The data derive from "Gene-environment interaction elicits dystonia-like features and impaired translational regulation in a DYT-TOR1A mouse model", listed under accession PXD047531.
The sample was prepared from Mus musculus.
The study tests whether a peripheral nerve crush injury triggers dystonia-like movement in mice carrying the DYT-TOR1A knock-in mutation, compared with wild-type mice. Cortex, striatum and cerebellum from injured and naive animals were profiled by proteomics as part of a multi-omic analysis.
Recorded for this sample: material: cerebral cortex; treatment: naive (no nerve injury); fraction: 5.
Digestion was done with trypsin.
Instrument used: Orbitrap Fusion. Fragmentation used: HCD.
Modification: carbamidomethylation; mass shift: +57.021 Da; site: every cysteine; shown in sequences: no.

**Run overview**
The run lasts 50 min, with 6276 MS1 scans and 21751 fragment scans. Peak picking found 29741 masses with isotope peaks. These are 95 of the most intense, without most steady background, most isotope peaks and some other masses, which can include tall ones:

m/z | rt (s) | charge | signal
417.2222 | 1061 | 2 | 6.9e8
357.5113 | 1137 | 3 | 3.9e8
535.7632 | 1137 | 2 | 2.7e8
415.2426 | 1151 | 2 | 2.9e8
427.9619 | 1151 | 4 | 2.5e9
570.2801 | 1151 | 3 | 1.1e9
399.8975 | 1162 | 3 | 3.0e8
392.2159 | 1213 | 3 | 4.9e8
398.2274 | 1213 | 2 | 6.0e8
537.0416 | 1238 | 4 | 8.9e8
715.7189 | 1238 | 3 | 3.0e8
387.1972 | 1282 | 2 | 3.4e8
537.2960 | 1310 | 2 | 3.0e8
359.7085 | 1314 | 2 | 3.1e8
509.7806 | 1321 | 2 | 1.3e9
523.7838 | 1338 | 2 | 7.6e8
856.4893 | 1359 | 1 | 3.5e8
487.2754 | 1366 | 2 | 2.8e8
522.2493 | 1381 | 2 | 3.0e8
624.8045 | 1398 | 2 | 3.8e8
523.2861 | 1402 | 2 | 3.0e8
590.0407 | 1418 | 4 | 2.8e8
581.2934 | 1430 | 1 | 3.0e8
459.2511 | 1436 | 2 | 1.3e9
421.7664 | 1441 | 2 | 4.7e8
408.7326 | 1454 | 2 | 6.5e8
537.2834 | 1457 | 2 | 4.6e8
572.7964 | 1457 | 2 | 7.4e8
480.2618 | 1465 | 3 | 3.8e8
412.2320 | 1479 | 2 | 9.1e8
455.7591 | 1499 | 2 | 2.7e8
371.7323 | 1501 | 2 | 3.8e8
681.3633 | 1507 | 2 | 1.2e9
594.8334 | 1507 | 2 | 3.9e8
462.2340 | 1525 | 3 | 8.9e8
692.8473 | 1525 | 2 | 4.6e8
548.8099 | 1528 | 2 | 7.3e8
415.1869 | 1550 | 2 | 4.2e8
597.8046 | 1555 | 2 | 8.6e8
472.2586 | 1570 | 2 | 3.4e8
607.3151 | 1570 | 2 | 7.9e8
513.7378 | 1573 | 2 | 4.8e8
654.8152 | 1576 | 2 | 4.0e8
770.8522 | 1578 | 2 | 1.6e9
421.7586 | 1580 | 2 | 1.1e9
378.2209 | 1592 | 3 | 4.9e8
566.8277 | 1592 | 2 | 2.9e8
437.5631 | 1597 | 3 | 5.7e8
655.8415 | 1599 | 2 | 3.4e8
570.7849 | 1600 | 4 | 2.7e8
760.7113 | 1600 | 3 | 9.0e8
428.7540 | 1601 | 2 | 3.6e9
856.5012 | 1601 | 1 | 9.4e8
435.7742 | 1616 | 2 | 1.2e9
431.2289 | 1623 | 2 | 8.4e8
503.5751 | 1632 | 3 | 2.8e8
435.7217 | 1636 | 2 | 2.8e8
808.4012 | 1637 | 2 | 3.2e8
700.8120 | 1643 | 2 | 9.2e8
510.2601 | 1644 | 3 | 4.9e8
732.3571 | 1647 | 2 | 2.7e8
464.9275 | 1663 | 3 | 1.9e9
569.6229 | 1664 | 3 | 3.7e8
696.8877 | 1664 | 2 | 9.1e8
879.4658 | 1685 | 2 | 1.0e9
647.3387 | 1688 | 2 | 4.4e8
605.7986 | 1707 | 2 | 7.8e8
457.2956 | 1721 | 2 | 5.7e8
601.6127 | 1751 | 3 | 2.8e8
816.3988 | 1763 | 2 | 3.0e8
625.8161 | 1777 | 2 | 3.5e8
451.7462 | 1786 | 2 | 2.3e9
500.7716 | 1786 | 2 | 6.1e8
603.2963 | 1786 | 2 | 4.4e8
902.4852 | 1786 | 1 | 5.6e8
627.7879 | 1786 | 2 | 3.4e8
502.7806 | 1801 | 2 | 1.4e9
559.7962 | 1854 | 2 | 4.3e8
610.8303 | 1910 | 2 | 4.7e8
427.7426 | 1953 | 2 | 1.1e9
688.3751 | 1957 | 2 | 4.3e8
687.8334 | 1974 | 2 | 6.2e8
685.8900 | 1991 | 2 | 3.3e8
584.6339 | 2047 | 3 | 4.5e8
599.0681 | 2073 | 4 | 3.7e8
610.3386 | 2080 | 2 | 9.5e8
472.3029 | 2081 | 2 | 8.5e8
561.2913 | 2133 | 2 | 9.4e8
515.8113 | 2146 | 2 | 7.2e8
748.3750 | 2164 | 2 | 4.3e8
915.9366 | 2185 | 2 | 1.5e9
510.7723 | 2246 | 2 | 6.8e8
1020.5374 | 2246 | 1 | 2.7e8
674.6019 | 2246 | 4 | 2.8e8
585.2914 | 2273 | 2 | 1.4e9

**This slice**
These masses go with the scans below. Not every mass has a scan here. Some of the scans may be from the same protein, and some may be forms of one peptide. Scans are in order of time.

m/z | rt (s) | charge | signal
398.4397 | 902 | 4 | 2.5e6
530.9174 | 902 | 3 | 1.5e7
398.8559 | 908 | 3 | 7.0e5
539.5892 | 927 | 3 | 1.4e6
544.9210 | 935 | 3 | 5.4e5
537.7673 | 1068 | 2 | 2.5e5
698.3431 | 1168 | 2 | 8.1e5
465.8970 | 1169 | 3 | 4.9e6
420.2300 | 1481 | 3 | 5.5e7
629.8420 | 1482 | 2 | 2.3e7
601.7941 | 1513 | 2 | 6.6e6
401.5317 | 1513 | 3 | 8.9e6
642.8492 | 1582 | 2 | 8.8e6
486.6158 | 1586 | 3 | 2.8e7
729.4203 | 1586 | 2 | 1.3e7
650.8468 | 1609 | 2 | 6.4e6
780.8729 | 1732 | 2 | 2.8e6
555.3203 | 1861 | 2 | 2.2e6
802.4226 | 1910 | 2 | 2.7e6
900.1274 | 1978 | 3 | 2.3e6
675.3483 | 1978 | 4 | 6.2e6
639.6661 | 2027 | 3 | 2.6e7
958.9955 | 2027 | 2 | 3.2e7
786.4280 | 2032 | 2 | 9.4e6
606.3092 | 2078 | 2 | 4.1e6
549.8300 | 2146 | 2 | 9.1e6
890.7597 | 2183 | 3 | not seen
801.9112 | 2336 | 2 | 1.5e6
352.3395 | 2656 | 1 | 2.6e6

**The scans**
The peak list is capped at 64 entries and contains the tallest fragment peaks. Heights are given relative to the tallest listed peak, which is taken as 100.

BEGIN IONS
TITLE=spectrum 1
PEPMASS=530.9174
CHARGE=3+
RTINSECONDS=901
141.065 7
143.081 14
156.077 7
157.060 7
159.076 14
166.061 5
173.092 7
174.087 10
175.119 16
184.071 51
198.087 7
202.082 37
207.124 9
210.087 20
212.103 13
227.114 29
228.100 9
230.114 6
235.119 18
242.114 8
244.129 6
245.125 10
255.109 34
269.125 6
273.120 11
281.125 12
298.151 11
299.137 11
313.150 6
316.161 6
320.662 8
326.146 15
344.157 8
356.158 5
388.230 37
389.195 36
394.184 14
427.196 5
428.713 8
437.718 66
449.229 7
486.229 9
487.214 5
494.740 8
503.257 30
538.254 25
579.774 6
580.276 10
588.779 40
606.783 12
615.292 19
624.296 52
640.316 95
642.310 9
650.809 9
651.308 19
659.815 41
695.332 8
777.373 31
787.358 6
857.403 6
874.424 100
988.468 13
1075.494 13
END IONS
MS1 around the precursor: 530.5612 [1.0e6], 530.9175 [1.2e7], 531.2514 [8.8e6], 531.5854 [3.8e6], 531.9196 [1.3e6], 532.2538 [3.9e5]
Marked peaks:
175.119	y1
388.230	y3
503.257	y4
640.316	y5
320.662	y5^2
777.373	y6
389.195	y6^2
874.424	y7
437.718	y7^2
988.468	y8
494.740	y8^2
1075.494	y9
538.254	y9^2
588.779	y10^2
624.296	y11^2
659.815	y12^2
695.332	y13^2
202.082	b3
273.120	b4
344.157	b5
486.229	y4-NH3
857.403	y7-NH3
428.713	y7-H2O^2
579.774	y10-H2O^2
615.292	y11-H2O^2
650.809	y12-H2O^2
651.308	y12-NH3^2
184.071	b3-H2O
255.109	b4-H2O
326.146	b5-H2O
174.087	a3
245.125	a4
316.161	a5
141.065	int. SA-H2O
143.081	int. AA
159.076	int. SA
173.092	int. AT
207.124	int. PH-CO
212.103	int. NP
230.114	int. SAA
235.119	int. PH
244.129	int. AAT
281.125	int. SNP-H2O
299.137	int. SNP
Match: GGSAAATSNPHHDNVR 0.99

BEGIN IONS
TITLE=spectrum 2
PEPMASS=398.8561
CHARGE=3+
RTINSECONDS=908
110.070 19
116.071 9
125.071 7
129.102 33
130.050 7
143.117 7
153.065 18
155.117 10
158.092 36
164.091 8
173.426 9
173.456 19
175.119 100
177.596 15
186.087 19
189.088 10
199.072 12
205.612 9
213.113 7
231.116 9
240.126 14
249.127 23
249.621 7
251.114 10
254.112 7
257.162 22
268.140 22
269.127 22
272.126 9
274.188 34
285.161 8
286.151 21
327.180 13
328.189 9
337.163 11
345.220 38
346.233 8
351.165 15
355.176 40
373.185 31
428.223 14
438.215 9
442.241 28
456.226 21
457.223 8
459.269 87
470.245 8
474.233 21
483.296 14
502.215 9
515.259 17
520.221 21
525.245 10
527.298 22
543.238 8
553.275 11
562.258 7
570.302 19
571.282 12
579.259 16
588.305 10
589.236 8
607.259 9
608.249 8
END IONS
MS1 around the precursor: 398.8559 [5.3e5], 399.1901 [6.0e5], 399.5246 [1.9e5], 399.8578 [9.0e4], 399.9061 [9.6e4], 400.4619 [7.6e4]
Marked peaks:
175.119	y1
274.188	y2
345.220	y3
459.269	y4
588.305	y5
286.151	b2
373.185	b3
520.221	b4
607.259	b5
158.092	y1-NH3
257.162	y2-NH3
442.241	y4-NH3
570.302	y5-H2O
571.282	y5-NH3
268.140	b2-H2O
269.127	b2-NH3
355.176	b3-H2O
502.215	b4-H2O
589.236	b5-H2O
579.259	a5
186.087	int. NA
Match: ERSM(+15.99)SENAVR 0.99

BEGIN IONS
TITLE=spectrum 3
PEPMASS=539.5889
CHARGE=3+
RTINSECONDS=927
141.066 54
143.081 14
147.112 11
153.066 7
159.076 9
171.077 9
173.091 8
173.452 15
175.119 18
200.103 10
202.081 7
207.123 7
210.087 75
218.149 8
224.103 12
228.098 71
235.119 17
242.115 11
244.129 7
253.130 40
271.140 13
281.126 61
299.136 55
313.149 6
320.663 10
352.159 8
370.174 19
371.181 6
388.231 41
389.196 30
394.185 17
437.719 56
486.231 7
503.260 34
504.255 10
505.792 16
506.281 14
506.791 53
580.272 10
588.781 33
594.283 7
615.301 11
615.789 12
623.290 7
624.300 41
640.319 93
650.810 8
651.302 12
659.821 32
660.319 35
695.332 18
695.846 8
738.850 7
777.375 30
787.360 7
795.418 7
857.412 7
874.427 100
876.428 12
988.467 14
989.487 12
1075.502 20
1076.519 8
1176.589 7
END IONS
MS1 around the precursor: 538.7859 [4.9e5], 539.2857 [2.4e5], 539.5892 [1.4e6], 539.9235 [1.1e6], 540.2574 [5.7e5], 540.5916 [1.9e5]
Compared with scan 1, this peptide measures about 26.01 Da heavier. Recurring here: that scan's y7, y7^2, y8, y9, y10^2, y11^2, y12^2 and y13^2. Shifted by that mass: scan 1's b3 to 228.098, b4 to 299.136, b5 to 370.174.
Marked peaks:
175.119	y1
388.231	y3
503.260	y4
640.319	y5
320.663	y5^2
777.375	y6
389.196	y6^2
874.427	y7
437.719	y7^2
988.467	y8
1075.502	y9
588.781	y10^2
624.300	y11^2
659.821	y12^2
695.332	y13^2
738.850	y14^2
141.066	b2
228.098	b3
299.136	b4
370.174	b5
486.231	y4-NH3
623.290	y5-NH3
857.412	y7-NH3
580.272	y10-NH3^2
615.301	y11-H2O^2
615.789	y11-NH3^2
650.810	y12-H2O^2
651.302	y12-NH3^2
210.087	b3-H2O
281.126	b4-H2O
352.159	b5-H2O
200.103	a3
271.140	a4
143.081	int. AA
159.076	int. SA
173.091	int. AT
202.081	int. SN
207.123	int. PH-CO
235.119	int. PH
244.129	int. AAT
660.319	y12^2 iso1
Match: (+26.02)-GGSAAATSNPHHDNVR 0.90

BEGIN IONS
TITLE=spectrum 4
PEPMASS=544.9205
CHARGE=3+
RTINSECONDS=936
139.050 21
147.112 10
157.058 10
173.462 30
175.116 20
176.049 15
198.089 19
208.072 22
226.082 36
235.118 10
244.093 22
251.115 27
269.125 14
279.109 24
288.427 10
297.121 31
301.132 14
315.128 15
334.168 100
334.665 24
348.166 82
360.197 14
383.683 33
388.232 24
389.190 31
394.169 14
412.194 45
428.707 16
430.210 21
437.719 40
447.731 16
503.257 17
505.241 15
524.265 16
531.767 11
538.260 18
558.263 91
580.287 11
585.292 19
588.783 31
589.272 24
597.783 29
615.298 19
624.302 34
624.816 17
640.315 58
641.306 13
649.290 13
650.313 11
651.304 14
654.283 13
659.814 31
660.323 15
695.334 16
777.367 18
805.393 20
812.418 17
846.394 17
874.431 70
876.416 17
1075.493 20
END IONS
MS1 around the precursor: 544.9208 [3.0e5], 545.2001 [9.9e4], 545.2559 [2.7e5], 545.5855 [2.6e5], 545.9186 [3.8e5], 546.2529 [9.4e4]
Compared with scan 1, the neutral mass is about 42.01 Da heavier. Shared peaks include scan 1's y7, y7^2, y9, y9^2, y10^2, y11^2, y12^2 and y13^2. Shifted by that mass: that scan's b3 to 244.093, b4 to 315.128.
Marked peaks:
175.116	y1
388.232	y3
503.257	y4
640.315	y5
777.367	y6
389.190	y6^2
874.431	y7
437.719	y7^2
1075.493	y9
538.260	y9^2
588.783	y10^2
624.302	y11^2
659.814	y12^2
695.334	y13^2
157.058	b2
244.093	b3
315.128	b4
428.707	y7-H2O^2
615.298	y11-H2O^2
651.304	y12-NH3^2
139.050	b2-H2O
226.082	b3-H2O
297.121	b4-H2O
235.118	int. PH
Match: (+42.01)-GGSAAATSNPHHDNVR 0.90

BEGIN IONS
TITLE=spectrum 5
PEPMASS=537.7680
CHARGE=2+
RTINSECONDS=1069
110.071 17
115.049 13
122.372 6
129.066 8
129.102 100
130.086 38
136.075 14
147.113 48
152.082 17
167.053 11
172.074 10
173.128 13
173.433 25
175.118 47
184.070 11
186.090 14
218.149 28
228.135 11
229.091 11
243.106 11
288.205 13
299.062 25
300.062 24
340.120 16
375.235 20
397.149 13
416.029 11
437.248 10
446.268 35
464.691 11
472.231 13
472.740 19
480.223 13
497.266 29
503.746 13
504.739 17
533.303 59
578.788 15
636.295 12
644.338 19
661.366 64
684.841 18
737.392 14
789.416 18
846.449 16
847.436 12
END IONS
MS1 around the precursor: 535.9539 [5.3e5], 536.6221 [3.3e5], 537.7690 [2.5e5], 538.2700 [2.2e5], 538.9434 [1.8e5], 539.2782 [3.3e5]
Marked peaks:
175.118	y1
288.205	y2
375.235	y3
446.268	y4
533.303	y5
661.366	y6
789.416	y7
846.449	y8
115.049	b2
172.074	b3
229.091	b4
644.338	y6-NH3
472.231	y10-NH3^2
397.149	b6-NH3
243.106	int. GGQ
Match: GGGGGQQSASLR 0.99

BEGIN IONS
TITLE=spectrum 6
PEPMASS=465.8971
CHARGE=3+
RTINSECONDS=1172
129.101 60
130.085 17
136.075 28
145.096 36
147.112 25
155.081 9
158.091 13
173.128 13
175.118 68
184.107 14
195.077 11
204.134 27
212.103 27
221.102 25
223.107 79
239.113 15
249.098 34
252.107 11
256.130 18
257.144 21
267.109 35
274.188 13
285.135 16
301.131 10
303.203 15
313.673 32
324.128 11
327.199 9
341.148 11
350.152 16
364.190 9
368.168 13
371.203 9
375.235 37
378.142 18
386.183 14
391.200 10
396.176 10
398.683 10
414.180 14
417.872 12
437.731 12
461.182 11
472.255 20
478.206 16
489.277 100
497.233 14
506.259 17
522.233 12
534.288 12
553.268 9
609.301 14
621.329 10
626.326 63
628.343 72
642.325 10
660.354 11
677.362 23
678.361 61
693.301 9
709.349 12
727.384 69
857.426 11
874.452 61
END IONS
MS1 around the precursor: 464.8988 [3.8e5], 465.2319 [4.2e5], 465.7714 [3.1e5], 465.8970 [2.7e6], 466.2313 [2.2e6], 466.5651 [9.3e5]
Marked peaks:
175.118	y1
274.188	y2
375.235	y3
489.277	y4
626.326	y5
313.673	y5^2
727.384	y6
364.190	y6^2
874.452	y7
437.731	y7^2
506.259	y8^2
256.130	b2
522.233	b4
158.091	y1-NH3
472.255	y4-NH3
609.301	y5-NH3
857.426	y7-NH3
386.183	int. HFT
414.180	int. EHF
Match: (+26.02)-TQEHFTHNTVR 0.85

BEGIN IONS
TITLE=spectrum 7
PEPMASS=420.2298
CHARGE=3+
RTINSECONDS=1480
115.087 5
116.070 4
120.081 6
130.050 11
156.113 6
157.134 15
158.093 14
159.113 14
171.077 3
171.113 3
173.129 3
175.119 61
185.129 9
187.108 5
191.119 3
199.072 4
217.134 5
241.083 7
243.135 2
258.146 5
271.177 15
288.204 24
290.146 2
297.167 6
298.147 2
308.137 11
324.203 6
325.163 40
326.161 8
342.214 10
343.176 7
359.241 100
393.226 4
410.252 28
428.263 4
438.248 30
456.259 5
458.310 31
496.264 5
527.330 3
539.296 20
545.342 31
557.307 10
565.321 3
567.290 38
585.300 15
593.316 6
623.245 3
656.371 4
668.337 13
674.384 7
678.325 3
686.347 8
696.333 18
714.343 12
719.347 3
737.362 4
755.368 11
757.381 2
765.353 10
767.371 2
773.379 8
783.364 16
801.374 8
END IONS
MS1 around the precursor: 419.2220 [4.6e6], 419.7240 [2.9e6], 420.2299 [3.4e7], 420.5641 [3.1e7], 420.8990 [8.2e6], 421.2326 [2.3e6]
Marked peaks:
175.119	y1
288.204	y2
359.241	y3
458.310	y4
545.342	y5
674.384	y6
565.321	y10^2
343.176	b3
456.259	b4
585.300	b5
714.343	b6
801.374	b7
158.093	y1-NH3
271.177	y2-NH3
342.214	y3-NH3
527.330	y5-H2O
656.371	y6-H2O
325.163	b3-H2O
438.248	b4-H2O
567.290	b5-H2O
696.333	b6-H2O
783.364	b7-H2O
428.263	a4
557.307	a5
686.347	a6
773.379	a7
157.134	int. AL-CO
159.113	int. SV-CO
171.113	int. VA
185.129	int. AL
187.108	int. SV
243.135	int. LE
258.146	int. SVA
Match: EGRLEESVALR 0.99

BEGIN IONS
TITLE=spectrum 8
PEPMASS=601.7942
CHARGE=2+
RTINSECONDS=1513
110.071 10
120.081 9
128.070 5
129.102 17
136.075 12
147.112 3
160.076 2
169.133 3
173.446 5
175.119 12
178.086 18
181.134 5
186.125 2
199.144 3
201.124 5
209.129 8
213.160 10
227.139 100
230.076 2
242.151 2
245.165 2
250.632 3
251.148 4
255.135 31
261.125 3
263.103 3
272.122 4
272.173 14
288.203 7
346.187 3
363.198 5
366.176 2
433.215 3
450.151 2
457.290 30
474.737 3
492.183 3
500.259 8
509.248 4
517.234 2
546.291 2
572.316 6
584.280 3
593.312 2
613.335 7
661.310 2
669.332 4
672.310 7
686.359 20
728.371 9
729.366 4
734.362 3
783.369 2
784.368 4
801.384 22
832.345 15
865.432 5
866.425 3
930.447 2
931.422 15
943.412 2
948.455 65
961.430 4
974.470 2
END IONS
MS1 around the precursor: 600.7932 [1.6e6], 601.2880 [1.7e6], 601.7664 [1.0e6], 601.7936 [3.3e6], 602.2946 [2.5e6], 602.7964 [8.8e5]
Marked peaks:
175.119	y1
272.173	y2
457.290	y4
572.316	y5
686.359	y6
801.384	y7
948.455	y8
474.737	y8^2
255.135	b2
517.234	b4
931.422	b8
669.332	y6-NH3
783.369	y7-H2O
784.368	y7-NH3
930.447	y8-H2O
128.070	a1
227.139	a2
186.125	int. GK
230.076	int. DN
263.103	int. FD
120.081	F immonium
Match: (+26.02)-EVFDNDGKPR 0.85

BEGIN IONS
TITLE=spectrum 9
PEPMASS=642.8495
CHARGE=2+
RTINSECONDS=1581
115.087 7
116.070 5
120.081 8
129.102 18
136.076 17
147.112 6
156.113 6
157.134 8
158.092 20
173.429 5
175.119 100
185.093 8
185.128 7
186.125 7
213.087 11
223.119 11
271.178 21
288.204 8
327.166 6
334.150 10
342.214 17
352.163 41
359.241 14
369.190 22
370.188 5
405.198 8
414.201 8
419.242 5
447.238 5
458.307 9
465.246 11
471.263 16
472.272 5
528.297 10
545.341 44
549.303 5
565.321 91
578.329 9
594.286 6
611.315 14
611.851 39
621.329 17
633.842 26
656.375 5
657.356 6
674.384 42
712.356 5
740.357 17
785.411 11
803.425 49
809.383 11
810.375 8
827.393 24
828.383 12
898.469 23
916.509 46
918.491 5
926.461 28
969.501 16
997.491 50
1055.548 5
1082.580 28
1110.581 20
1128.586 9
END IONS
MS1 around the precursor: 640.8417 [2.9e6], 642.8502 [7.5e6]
Against scan 7, this peptide measures about 26.02 Da heavier. The peaks in common include scan 7's y1, y2, y3, y4, y5, y6 and y10^2. Moved by the same mass: that scan's b3 to 369.190, b5 to 611.315, b6 to 740.357, b7 to 827.393.
Marked peaks:
175.119	y1
288.204	y2
359.241	y3
458.307	y4
545.341	y5
674.384	y6
803.425	y7
916.509	y8
565.321	y10^2
213.087	b2
369.190	b3
611.315	b5
740.357	b6
827.393	b7
414.201	b7^2
926.461	b8
997.491	b9
1110.581	b10
158.092	y1-NH3
271.178	y2-NH3
342.214	y3-NH3
656.375	y6-H2O
657.356	y6-NH3
785.411	y7-H2O
528.297	y9-NH3^2
352.163	b3-NH3
465.246	b4-NH3
594.286	b5-NH3
809.383	b7-H2O
405.198	b7-H2O^2
185.093	a2
898.469	a8
969.501	a9
1082.580	a10
633.842	prec-H2O^2
157.134	int. AL-CO
185.128	int. AL
Match: (+26.02)-EGRLEESVALR 0.90

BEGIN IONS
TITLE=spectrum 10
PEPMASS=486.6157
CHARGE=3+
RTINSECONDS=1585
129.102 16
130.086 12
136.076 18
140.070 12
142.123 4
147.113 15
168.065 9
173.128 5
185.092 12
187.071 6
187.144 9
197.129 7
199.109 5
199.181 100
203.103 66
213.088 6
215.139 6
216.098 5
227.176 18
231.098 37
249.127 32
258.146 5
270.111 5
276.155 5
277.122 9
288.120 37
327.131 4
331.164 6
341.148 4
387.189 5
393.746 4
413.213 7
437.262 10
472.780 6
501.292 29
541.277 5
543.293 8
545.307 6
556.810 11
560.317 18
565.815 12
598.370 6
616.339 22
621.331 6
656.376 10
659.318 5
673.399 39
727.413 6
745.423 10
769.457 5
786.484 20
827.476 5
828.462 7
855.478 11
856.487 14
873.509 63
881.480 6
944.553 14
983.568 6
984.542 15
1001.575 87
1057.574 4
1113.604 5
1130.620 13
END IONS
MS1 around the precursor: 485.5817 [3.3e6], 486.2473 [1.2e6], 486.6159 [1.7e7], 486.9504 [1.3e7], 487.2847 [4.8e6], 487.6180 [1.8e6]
Marked peaks:
147.113	y1
276.155	y2
560.317	y4
673.399	y5
786.484	y6
393.746	y6^2
873.509	y7
437.262	y7^2
944.553	y8
472.780	y8^2
1001.575	y9
501.292	y9^2
1130.620	y10
565.815	y10^2
616.339	y11^2
227.176	b2
129.102	y1-H2O
130.086	y1-NH3
258.146	y2-H2O
387.189	y3-NH3
543.293	y4-NH3
769.457	y6-NH3
856.487	y7-NH3
983.568	y9-H2O
984.542	y9-NH3
556.810	y10-H2O^2
199.181	a2
187.071	int. EG
187.144	int. IT-CO
197.129	int. IT-H2O
203.103	int. TE-CO
213.088	int. TE-H2O
215.139	int. IT
216.098	int. GAS
231.098	int. TE
270.111	int. TEG-H2O
288.120	int. TEG
Match: IITEGASILRQEK 0.99

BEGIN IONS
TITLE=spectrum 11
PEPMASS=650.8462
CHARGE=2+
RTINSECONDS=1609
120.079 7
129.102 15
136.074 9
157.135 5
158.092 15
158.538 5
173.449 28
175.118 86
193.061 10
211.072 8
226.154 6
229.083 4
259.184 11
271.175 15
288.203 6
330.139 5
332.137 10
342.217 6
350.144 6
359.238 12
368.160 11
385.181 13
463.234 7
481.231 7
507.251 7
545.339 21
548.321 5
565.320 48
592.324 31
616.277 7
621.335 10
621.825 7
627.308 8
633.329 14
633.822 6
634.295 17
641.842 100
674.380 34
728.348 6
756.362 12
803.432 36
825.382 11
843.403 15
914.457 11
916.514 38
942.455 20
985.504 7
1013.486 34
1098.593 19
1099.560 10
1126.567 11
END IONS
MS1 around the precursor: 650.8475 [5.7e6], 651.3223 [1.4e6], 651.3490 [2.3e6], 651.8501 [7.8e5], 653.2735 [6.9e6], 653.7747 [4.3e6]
Relative to scan 7, this peptide measures about 42.01 Da heavier. Recurring here: that scan's y1, y2, y3, y5, y6 and y10^2. Moved by the same mass: scan 7's b3 to 385.181, b5 to 627.308, b6 to 756.362.
Marked peaks:
175.118	y1
288.203	y2
359.238	y3
545.339	y5
674.380	y6
803.432	y7
916.514	y8
565.320	y10^2
229.083	b2
385.181	b3
627.308	b5
756.362	b6
942.455	b8
1013.486	b9
507.251	b9^2
1126.567	b10
158.092	y1-NH3
271.175	y2-NH3
342.217	y3-NH3
211.072	b2-H2O
368.160	b3-NH3
825.382	b7-H2O
914.457	a8
641.842	prec-H2O^2
Match: (+42.01)-EGRLEESVALR 0.90

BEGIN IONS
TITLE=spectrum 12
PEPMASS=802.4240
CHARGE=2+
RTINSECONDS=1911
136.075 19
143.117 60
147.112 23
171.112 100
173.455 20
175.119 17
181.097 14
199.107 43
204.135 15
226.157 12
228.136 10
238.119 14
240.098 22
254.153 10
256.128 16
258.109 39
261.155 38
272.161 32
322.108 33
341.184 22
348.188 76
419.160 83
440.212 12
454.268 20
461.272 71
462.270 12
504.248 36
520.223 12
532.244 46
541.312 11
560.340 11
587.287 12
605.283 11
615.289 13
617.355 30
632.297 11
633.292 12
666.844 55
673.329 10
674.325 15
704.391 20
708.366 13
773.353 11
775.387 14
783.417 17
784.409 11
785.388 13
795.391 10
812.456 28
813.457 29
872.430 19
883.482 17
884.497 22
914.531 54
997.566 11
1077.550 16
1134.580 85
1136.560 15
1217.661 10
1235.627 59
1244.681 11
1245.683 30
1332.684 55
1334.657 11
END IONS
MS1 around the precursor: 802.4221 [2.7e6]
Marked peaks:
147.112	y1
204.135	y2
261.155	y3
348.188	y4
461.272	y5
560.340	y6
617.355	y7
704.391	y8
914.531	y10
1077.550	y11
1134.580	y12
1235.627	y13
1332.684	y14
666.844	y14^2
171.112	b2
272.161	b3
784.409	y9-NH3
708.366	y15-H2O^2
254.153	b3-H2O
785.388	b8-H2O
143.117	a2
181.097	int. TP-H2O
199.107	int. TP
238.119	int. PTG-H2O
256.128	int. PTG
322.108	int. TGM(+31.99)
341.184	int. PSGV
419.160	int. PTGM(+31.99)
454.268	int. PSGVL
532.244	int. PTGM(+31.99)L
Match: GLTPTGM(+31.99)LPSGVLSGGK 0.90

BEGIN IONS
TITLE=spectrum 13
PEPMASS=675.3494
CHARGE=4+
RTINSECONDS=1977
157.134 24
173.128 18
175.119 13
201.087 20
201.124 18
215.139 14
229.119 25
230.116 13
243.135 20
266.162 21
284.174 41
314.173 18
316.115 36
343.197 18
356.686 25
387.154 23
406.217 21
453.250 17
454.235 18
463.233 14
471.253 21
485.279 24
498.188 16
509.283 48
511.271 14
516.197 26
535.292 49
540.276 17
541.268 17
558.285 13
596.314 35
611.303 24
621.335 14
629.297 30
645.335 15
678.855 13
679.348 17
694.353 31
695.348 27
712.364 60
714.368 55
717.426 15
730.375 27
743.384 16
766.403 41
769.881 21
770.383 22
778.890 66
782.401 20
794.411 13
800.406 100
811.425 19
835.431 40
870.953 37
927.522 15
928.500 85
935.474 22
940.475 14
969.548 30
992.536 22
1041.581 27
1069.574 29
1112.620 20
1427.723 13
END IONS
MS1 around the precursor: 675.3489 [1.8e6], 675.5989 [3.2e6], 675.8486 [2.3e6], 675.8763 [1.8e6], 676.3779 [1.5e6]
Marked peaks:
284.174	y2
509.283	y4
596.314	y5
743.384	y6
800.406	y7
928.500	y8
1041.581	y9
1112.620	y10
621.335	y11^2
678.855	y12^2
1427.723	y13
714.368	y13^2
778.890	y14^2
835.431	y15^2
870.953	y16^2
935.474	y17^2
230.116	b2
343.197	b3
471.253	b4
558.285	b5
730.375	b7
266.162	y2-H2O
782.401	y7-H2O
769.881	y14-H2O^2
770.383	y14-NH3^2
453.250	b4-H2O
454.235	b4-NH3
540.276	b5-H2O
541.268	b5-NH3
712.364	b7-H2O
811.425	b8-H2O
940.475	b9-H2O
173.128	int. TV-CO
201.087	int. EA
201.124	int. TV
215.139	int. TL
229.119	int. VE
243.135	int. IE
314.173	int. EAI
316.115	int. EAD
387.154	int. ADEA
Match: QTLQSATVEAIEADEAIKGFSPQHK 0.99

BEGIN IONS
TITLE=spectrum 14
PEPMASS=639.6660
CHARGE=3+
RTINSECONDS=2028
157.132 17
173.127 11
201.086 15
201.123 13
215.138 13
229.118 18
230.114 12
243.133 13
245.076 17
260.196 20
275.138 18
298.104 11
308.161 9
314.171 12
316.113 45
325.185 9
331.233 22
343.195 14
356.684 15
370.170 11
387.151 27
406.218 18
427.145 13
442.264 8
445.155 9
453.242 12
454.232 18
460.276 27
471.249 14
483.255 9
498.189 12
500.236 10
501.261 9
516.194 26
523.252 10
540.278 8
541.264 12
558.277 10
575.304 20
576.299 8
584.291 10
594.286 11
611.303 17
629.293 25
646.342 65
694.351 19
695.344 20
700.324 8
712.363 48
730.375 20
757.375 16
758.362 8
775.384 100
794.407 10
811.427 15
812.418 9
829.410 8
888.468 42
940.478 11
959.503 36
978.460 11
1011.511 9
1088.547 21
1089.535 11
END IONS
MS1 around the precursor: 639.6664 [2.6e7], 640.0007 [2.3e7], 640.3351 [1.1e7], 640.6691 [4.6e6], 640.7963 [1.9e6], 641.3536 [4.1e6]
Compared with scan 13, the neutral mass is about 781.39 Da lighter. Recurring here: scan 13's b2, b3 and b7. Moved by the same mass: that scan's y9 to 260.196 (y2 here), y10 to 331.233 (y3 here), y13 to 646.342 (y6 here).
Marked peaks:
260.196	y2
331.233	y3
460.276	y4
575.304	y5
646.342	y6
775.384	y7
888.468	y8
959.503	y9
1088.547	y10
230.114	b2
343.195	b3
730.375	b7
442.264	y4-H2O
757.375	y7-H2O
758.362	y7-NH3
325.185	b3-H2O
453.242	b4-H2O
454.232	b4-NH3
540.278	b5-H2O
541.264	b5-NH3
712.363	b7-H2O
811.427	b8-H2O
812.418	b8-NH3
940.478	b9-H2O
1011.511	b10-H2O
173.127	int. TV-CO
201.086	int. EA
201.123	int. TV
215.138	int. TL
229.118	int. VE
243.133	int. IE
245.076	int. DE
298.104	int. EAD-H2O
314.171	int. EAI
316.113	int. EAD
387.151	int. ADEA
445.155	int. EADE
Match: QTLQSATVEAIEADEAIK 0.99

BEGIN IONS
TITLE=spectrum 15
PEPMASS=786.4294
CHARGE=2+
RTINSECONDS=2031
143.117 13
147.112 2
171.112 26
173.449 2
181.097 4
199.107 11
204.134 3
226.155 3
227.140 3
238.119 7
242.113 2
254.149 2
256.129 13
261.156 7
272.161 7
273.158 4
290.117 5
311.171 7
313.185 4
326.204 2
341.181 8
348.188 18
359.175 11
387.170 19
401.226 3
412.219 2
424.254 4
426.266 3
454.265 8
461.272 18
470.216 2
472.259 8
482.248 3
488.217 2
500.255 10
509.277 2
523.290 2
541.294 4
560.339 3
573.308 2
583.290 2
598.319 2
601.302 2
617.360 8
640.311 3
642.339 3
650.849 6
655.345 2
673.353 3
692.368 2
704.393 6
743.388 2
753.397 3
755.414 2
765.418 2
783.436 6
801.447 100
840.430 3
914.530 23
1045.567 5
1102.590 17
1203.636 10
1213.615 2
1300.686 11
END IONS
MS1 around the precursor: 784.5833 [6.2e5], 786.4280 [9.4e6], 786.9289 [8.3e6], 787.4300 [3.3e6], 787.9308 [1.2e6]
Against scan 12, the neutral mass is about 31.99 Da lighter. Recurring here: that scan's y2, y3, y4, y5, y6, y7, y8 and y10. Shifted by that mass, divided by the ion's charge: scan 12's y11 to 1045.567, y12 to 1102.590, y13 to 1203.636, y14 to 1300.686, y14^2 to 650.849.
Marked peaks:
147.112	y1
204.134	y2
261.156	y3
348.188	y4
461.272	y5
560.339	y6
617.360	y7
704.393	y8
801.447	y9
401.226	y9^2
914.530	y10
1045.567	y11
523.290	y11^2
1102.590	y12
1203.636	y13
1300.686	y14
650.849	y14^2
171.112	b2
272.161	b3
783.436	y9-H2O
642.339	y14-NH3^2
692.368	y15-H2O^2
254.149	b3-H2O
509.277	b6-H2O
640.311	b7-H2O
753.397	b8-H2O
143.117	a2
181.097	int. TP-H2O
199.107	int. TP
238.119	int. PTG-H2O
242.113	int. PSG
256.129	int. PTG
290.117	int. TGM
341.181	int. PSGV
387.170	int. PTGM
454.265	int. PSGVL
500.255	int. PTGML
541.294	int. PSGVLS
Match: GLTPTGMLPSGVLSGGK 0.99

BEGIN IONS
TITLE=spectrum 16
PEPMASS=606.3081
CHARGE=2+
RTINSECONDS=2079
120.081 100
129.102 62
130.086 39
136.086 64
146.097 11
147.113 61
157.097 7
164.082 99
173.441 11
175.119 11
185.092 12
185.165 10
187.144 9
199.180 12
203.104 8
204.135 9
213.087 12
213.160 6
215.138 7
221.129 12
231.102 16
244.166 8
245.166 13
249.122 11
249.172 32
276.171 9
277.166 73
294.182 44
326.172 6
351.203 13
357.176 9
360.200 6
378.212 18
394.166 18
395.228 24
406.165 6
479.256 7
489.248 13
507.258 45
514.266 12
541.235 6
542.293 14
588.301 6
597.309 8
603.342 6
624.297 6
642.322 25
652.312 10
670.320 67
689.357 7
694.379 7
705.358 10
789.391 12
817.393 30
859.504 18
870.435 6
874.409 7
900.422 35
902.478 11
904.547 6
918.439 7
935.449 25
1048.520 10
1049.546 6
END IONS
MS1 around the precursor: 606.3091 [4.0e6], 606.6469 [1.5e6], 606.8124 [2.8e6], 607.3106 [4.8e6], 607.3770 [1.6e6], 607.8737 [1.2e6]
Marked peaks:
147.113	y1
294.182	y2
395.228	y3
542.293	y4
705.358	y5
935.449	y7
1048.520	y8
164.082	b1
277.166	b2
378.212	b3
507.258	b4
670.320	b5
817.393	b6
918.439	b7
129.102	y1-H2O
130.086	y1-NH3
276.171	y2-H2O
360.200	b3-H2O
489.248	b4-H2O
652.312	b5-H2O
900.422	b7-H2O
136.086	a1
249.172	a2
642.322	a5
789.391	a6
597.309	prec-H2O^2
187.144	int. LT-CO
215.138	int. LT
221.129	int. FT-CO
249.122	int. FT
120.081	F immonium
Match: (+26.02)-HLTEYFTFK 0.90

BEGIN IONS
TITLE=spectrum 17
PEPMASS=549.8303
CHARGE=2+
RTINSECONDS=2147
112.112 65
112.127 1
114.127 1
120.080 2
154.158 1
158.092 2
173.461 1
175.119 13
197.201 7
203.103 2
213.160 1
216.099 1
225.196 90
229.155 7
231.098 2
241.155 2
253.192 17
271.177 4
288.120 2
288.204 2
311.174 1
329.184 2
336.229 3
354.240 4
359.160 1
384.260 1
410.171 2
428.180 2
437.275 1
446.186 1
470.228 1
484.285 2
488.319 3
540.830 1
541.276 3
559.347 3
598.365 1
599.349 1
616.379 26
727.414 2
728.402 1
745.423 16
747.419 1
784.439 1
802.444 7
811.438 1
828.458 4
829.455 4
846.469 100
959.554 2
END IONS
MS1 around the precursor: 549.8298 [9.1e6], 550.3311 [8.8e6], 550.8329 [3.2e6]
Marked peaks:
175.119	y1
288.204	y2
488.319	y4
616.379	y6
745.423	y7
846.469	y8
959.554	y9
253.192	b2
354.240	b3
158.092	y1-NH3
271.177	y2-NH3
384.260	y3-NH3
598.365	y6-H2O
599.349	y6-NH3
727.414	y7-H2O
728.402	y7-NH3
828.458	y8-H2O
336.229	b3-H2O
112.112	a1
225.196	a2
540.830	prec-H2O^2
203.103	int. TE-CO
216.099	int. GAS
231.098	int. TE
288.120	int. TEG
329.184	int. GASI
359.160	int. TEGA
829.455	y8-H2O iso1
Match: (+26.02)-IITEGASILR 0.85

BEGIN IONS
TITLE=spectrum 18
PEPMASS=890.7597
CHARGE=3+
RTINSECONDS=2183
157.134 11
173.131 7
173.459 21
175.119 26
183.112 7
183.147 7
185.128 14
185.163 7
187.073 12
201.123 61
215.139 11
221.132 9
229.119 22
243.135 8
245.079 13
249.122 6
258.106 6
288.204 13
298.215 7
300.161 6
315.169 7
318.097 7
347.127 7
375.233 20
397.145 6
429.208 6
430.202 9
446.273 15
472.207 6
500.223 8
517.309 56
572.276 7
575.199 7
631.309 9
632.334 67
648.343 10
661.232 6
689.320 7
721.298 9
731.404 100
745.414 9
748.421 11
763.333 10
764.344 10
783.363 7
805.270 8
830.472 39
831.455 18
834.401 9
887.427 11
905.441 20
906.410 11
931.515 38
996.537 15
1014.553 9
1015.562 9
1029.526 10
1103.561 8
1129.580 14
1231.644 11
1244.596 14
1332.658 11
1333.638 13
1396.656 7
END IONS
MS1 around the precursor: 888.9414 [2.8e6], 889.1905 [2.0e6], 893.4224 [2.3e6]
Marked peaks:
175.119	y1
288.204	y2
375.233	y3
446.273	y4
517.309	y5
632.334	y6
731.404	y7
830.472	y8
931.515	y9
648.343	b6
834.401	b8
905.441	b9
1014.553	y10-CH4SO
1129.580	y11-CH4SO
689.320	y13-H2O^2
631.309	b6-NH3
887.427	b9-H2O
157.134	int. AI-CO
183.112	int. IS-H2O
185.128	int. AI
187.073	int. DA
201.123	int. IS
215.139	int. IE-CO
229.119	int. LD
243.135	int. IE
1015.562	y10-CH4SO iso1
Match: YGISNLDAAIEGASDDM(+15.99)TVVDAASLR 0.90

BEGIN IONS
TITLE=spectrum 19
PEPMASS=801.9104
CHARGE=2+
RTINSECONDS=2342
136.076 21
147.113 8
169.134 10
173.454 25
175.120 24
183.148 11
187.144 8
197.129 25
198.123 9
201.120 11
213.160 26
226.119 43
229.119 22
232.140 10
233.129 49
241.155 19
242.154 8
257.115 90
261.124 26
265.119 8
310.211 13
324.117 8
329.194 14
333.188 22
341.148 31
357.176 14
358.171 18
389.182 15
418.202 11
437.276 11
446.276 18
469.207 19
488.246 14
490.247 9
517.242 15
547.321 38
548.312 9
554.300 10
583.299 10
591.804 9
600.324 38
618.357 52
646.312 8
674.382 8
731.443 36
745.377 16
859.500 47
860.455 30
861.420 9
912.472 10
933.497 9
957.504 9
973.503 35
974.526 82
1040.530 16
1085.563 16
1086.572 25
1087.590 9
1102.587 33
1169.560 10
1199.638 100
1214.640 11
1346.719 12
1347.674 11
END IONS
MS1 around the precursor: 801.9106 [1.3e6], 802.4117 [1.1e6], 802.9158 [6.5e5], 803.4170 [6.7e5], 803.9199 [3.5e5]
Marked peaks:
175.120	y1
418.202	y3
646.312	y5
745.377	y6
973.503	y8
1086.572	y9
1214.640	y10
261.124	b2
389.182	b3
517.242	b4
957.504	b8
233.129	a2
136.076	Y immonium
Match: (+26.02)-AYQQILDVLDENR 0.85

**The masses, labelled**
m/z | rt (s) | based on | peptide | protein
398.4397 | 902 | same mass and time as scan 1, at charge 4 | GGSAAATSNPHHDNVR | Mff
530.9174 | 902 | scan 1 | GGSAAATSNPHHDNVR | Mff
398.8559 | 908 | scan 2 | ERSM(+15.99)SENAVR | Mff
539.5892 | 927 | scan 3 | (+26.02)-GGSAAATSNPHHDNVR | Mff
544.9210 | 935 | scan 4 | (+42.01)-GGSAAATSNPHHDNVR | Mff
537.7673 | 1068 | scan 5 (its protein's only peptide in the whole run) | GGGGGQQSASLR | Ube2ql1 (rests on one peptide)
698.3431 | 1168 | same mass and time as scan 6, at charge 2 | (+26.02)-TQEHFTHNTVR | Ppp3ca
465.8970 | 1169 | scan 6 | (+26.02)-TQEHFTHNTVR | Ppp3ca
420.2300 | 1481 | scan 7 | EGRLEESVALR | Ppp3ca
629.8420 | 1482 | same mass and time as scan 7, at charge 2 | EGRLEESVALR | Ppp3ca
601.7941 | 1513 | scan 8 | (+26.02)-EVFDNDGKPR | Ppp3ca
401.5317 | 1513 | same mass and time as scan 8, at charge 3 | (+26.02)-EVFDNDGKPR | Ppp3ca
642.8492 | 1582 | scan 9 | (+26.02)-EGRLEESVALR | Ppp3ca
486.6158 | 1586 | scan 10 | IITEGASILRQEK | Ppp3ca
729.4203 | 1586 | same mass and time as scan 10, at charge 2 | IITEGASILRQEK | Ppp3ca
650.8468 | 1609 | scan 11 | (+42.01)-EGRLEESVALR | Ppp3ca
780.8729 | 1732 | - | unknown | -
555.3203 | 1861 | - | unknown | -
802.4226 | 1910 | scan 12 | GLTPTGM(+31.99)LPSGVLSGGK | Ppp3ca
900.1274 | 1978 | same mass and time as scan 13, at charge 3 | QTLQSATVEAIEADEAIKGFSPQHK | Ppp3ca
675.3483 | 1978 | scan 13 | QTLQSATVEAIEADEAIKGFSPQHK | Ppp3ca
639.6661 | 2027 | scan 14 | QTLQSATVEAIEADEAIK | Ppp3ca
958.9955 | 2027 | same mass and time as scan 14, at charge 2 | QTLQSATVEAIEADEAIK | Ppp3ca
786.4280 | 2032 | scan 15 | GLTPTGMLPSGVLSGGK | Ppp3ca
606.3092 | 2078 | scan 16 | (+26.02)-HLTEYFTFK | Ppp3ca (or a close relative)
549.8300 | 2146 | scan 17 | (+26.02)-IITEGASILR | Ppp3ca
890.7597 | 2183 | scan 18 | YGISNLDAAIEGASDDM(+15.99)TVVDAASLR | Mff
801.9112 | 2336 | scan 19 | (+26.02)-AYQQILDVLDENR | Mff
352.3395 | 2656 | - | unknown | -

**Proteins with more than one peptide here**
- Scans 1, 2, 3, 4, 18 and 19: 4 peptides of Mitochondrial fission factor (Mff, Q6PCP5). These scans cover residues 127-136, 187-199 and 205-246 of its 291 residues.
- Scans 6, 7, 8, 9, 10, 11, 12, 13, 14, 15, 16 and 17: 9 peptides of Protein phosphatase 3 catalytic subunit alpha (Ppp3ca, P63328). These scans cover residues 33-42, 53-76, 155-163, 244-254 and 425-466 of its 521 residues. 1 of the peptides could also come from a close relative.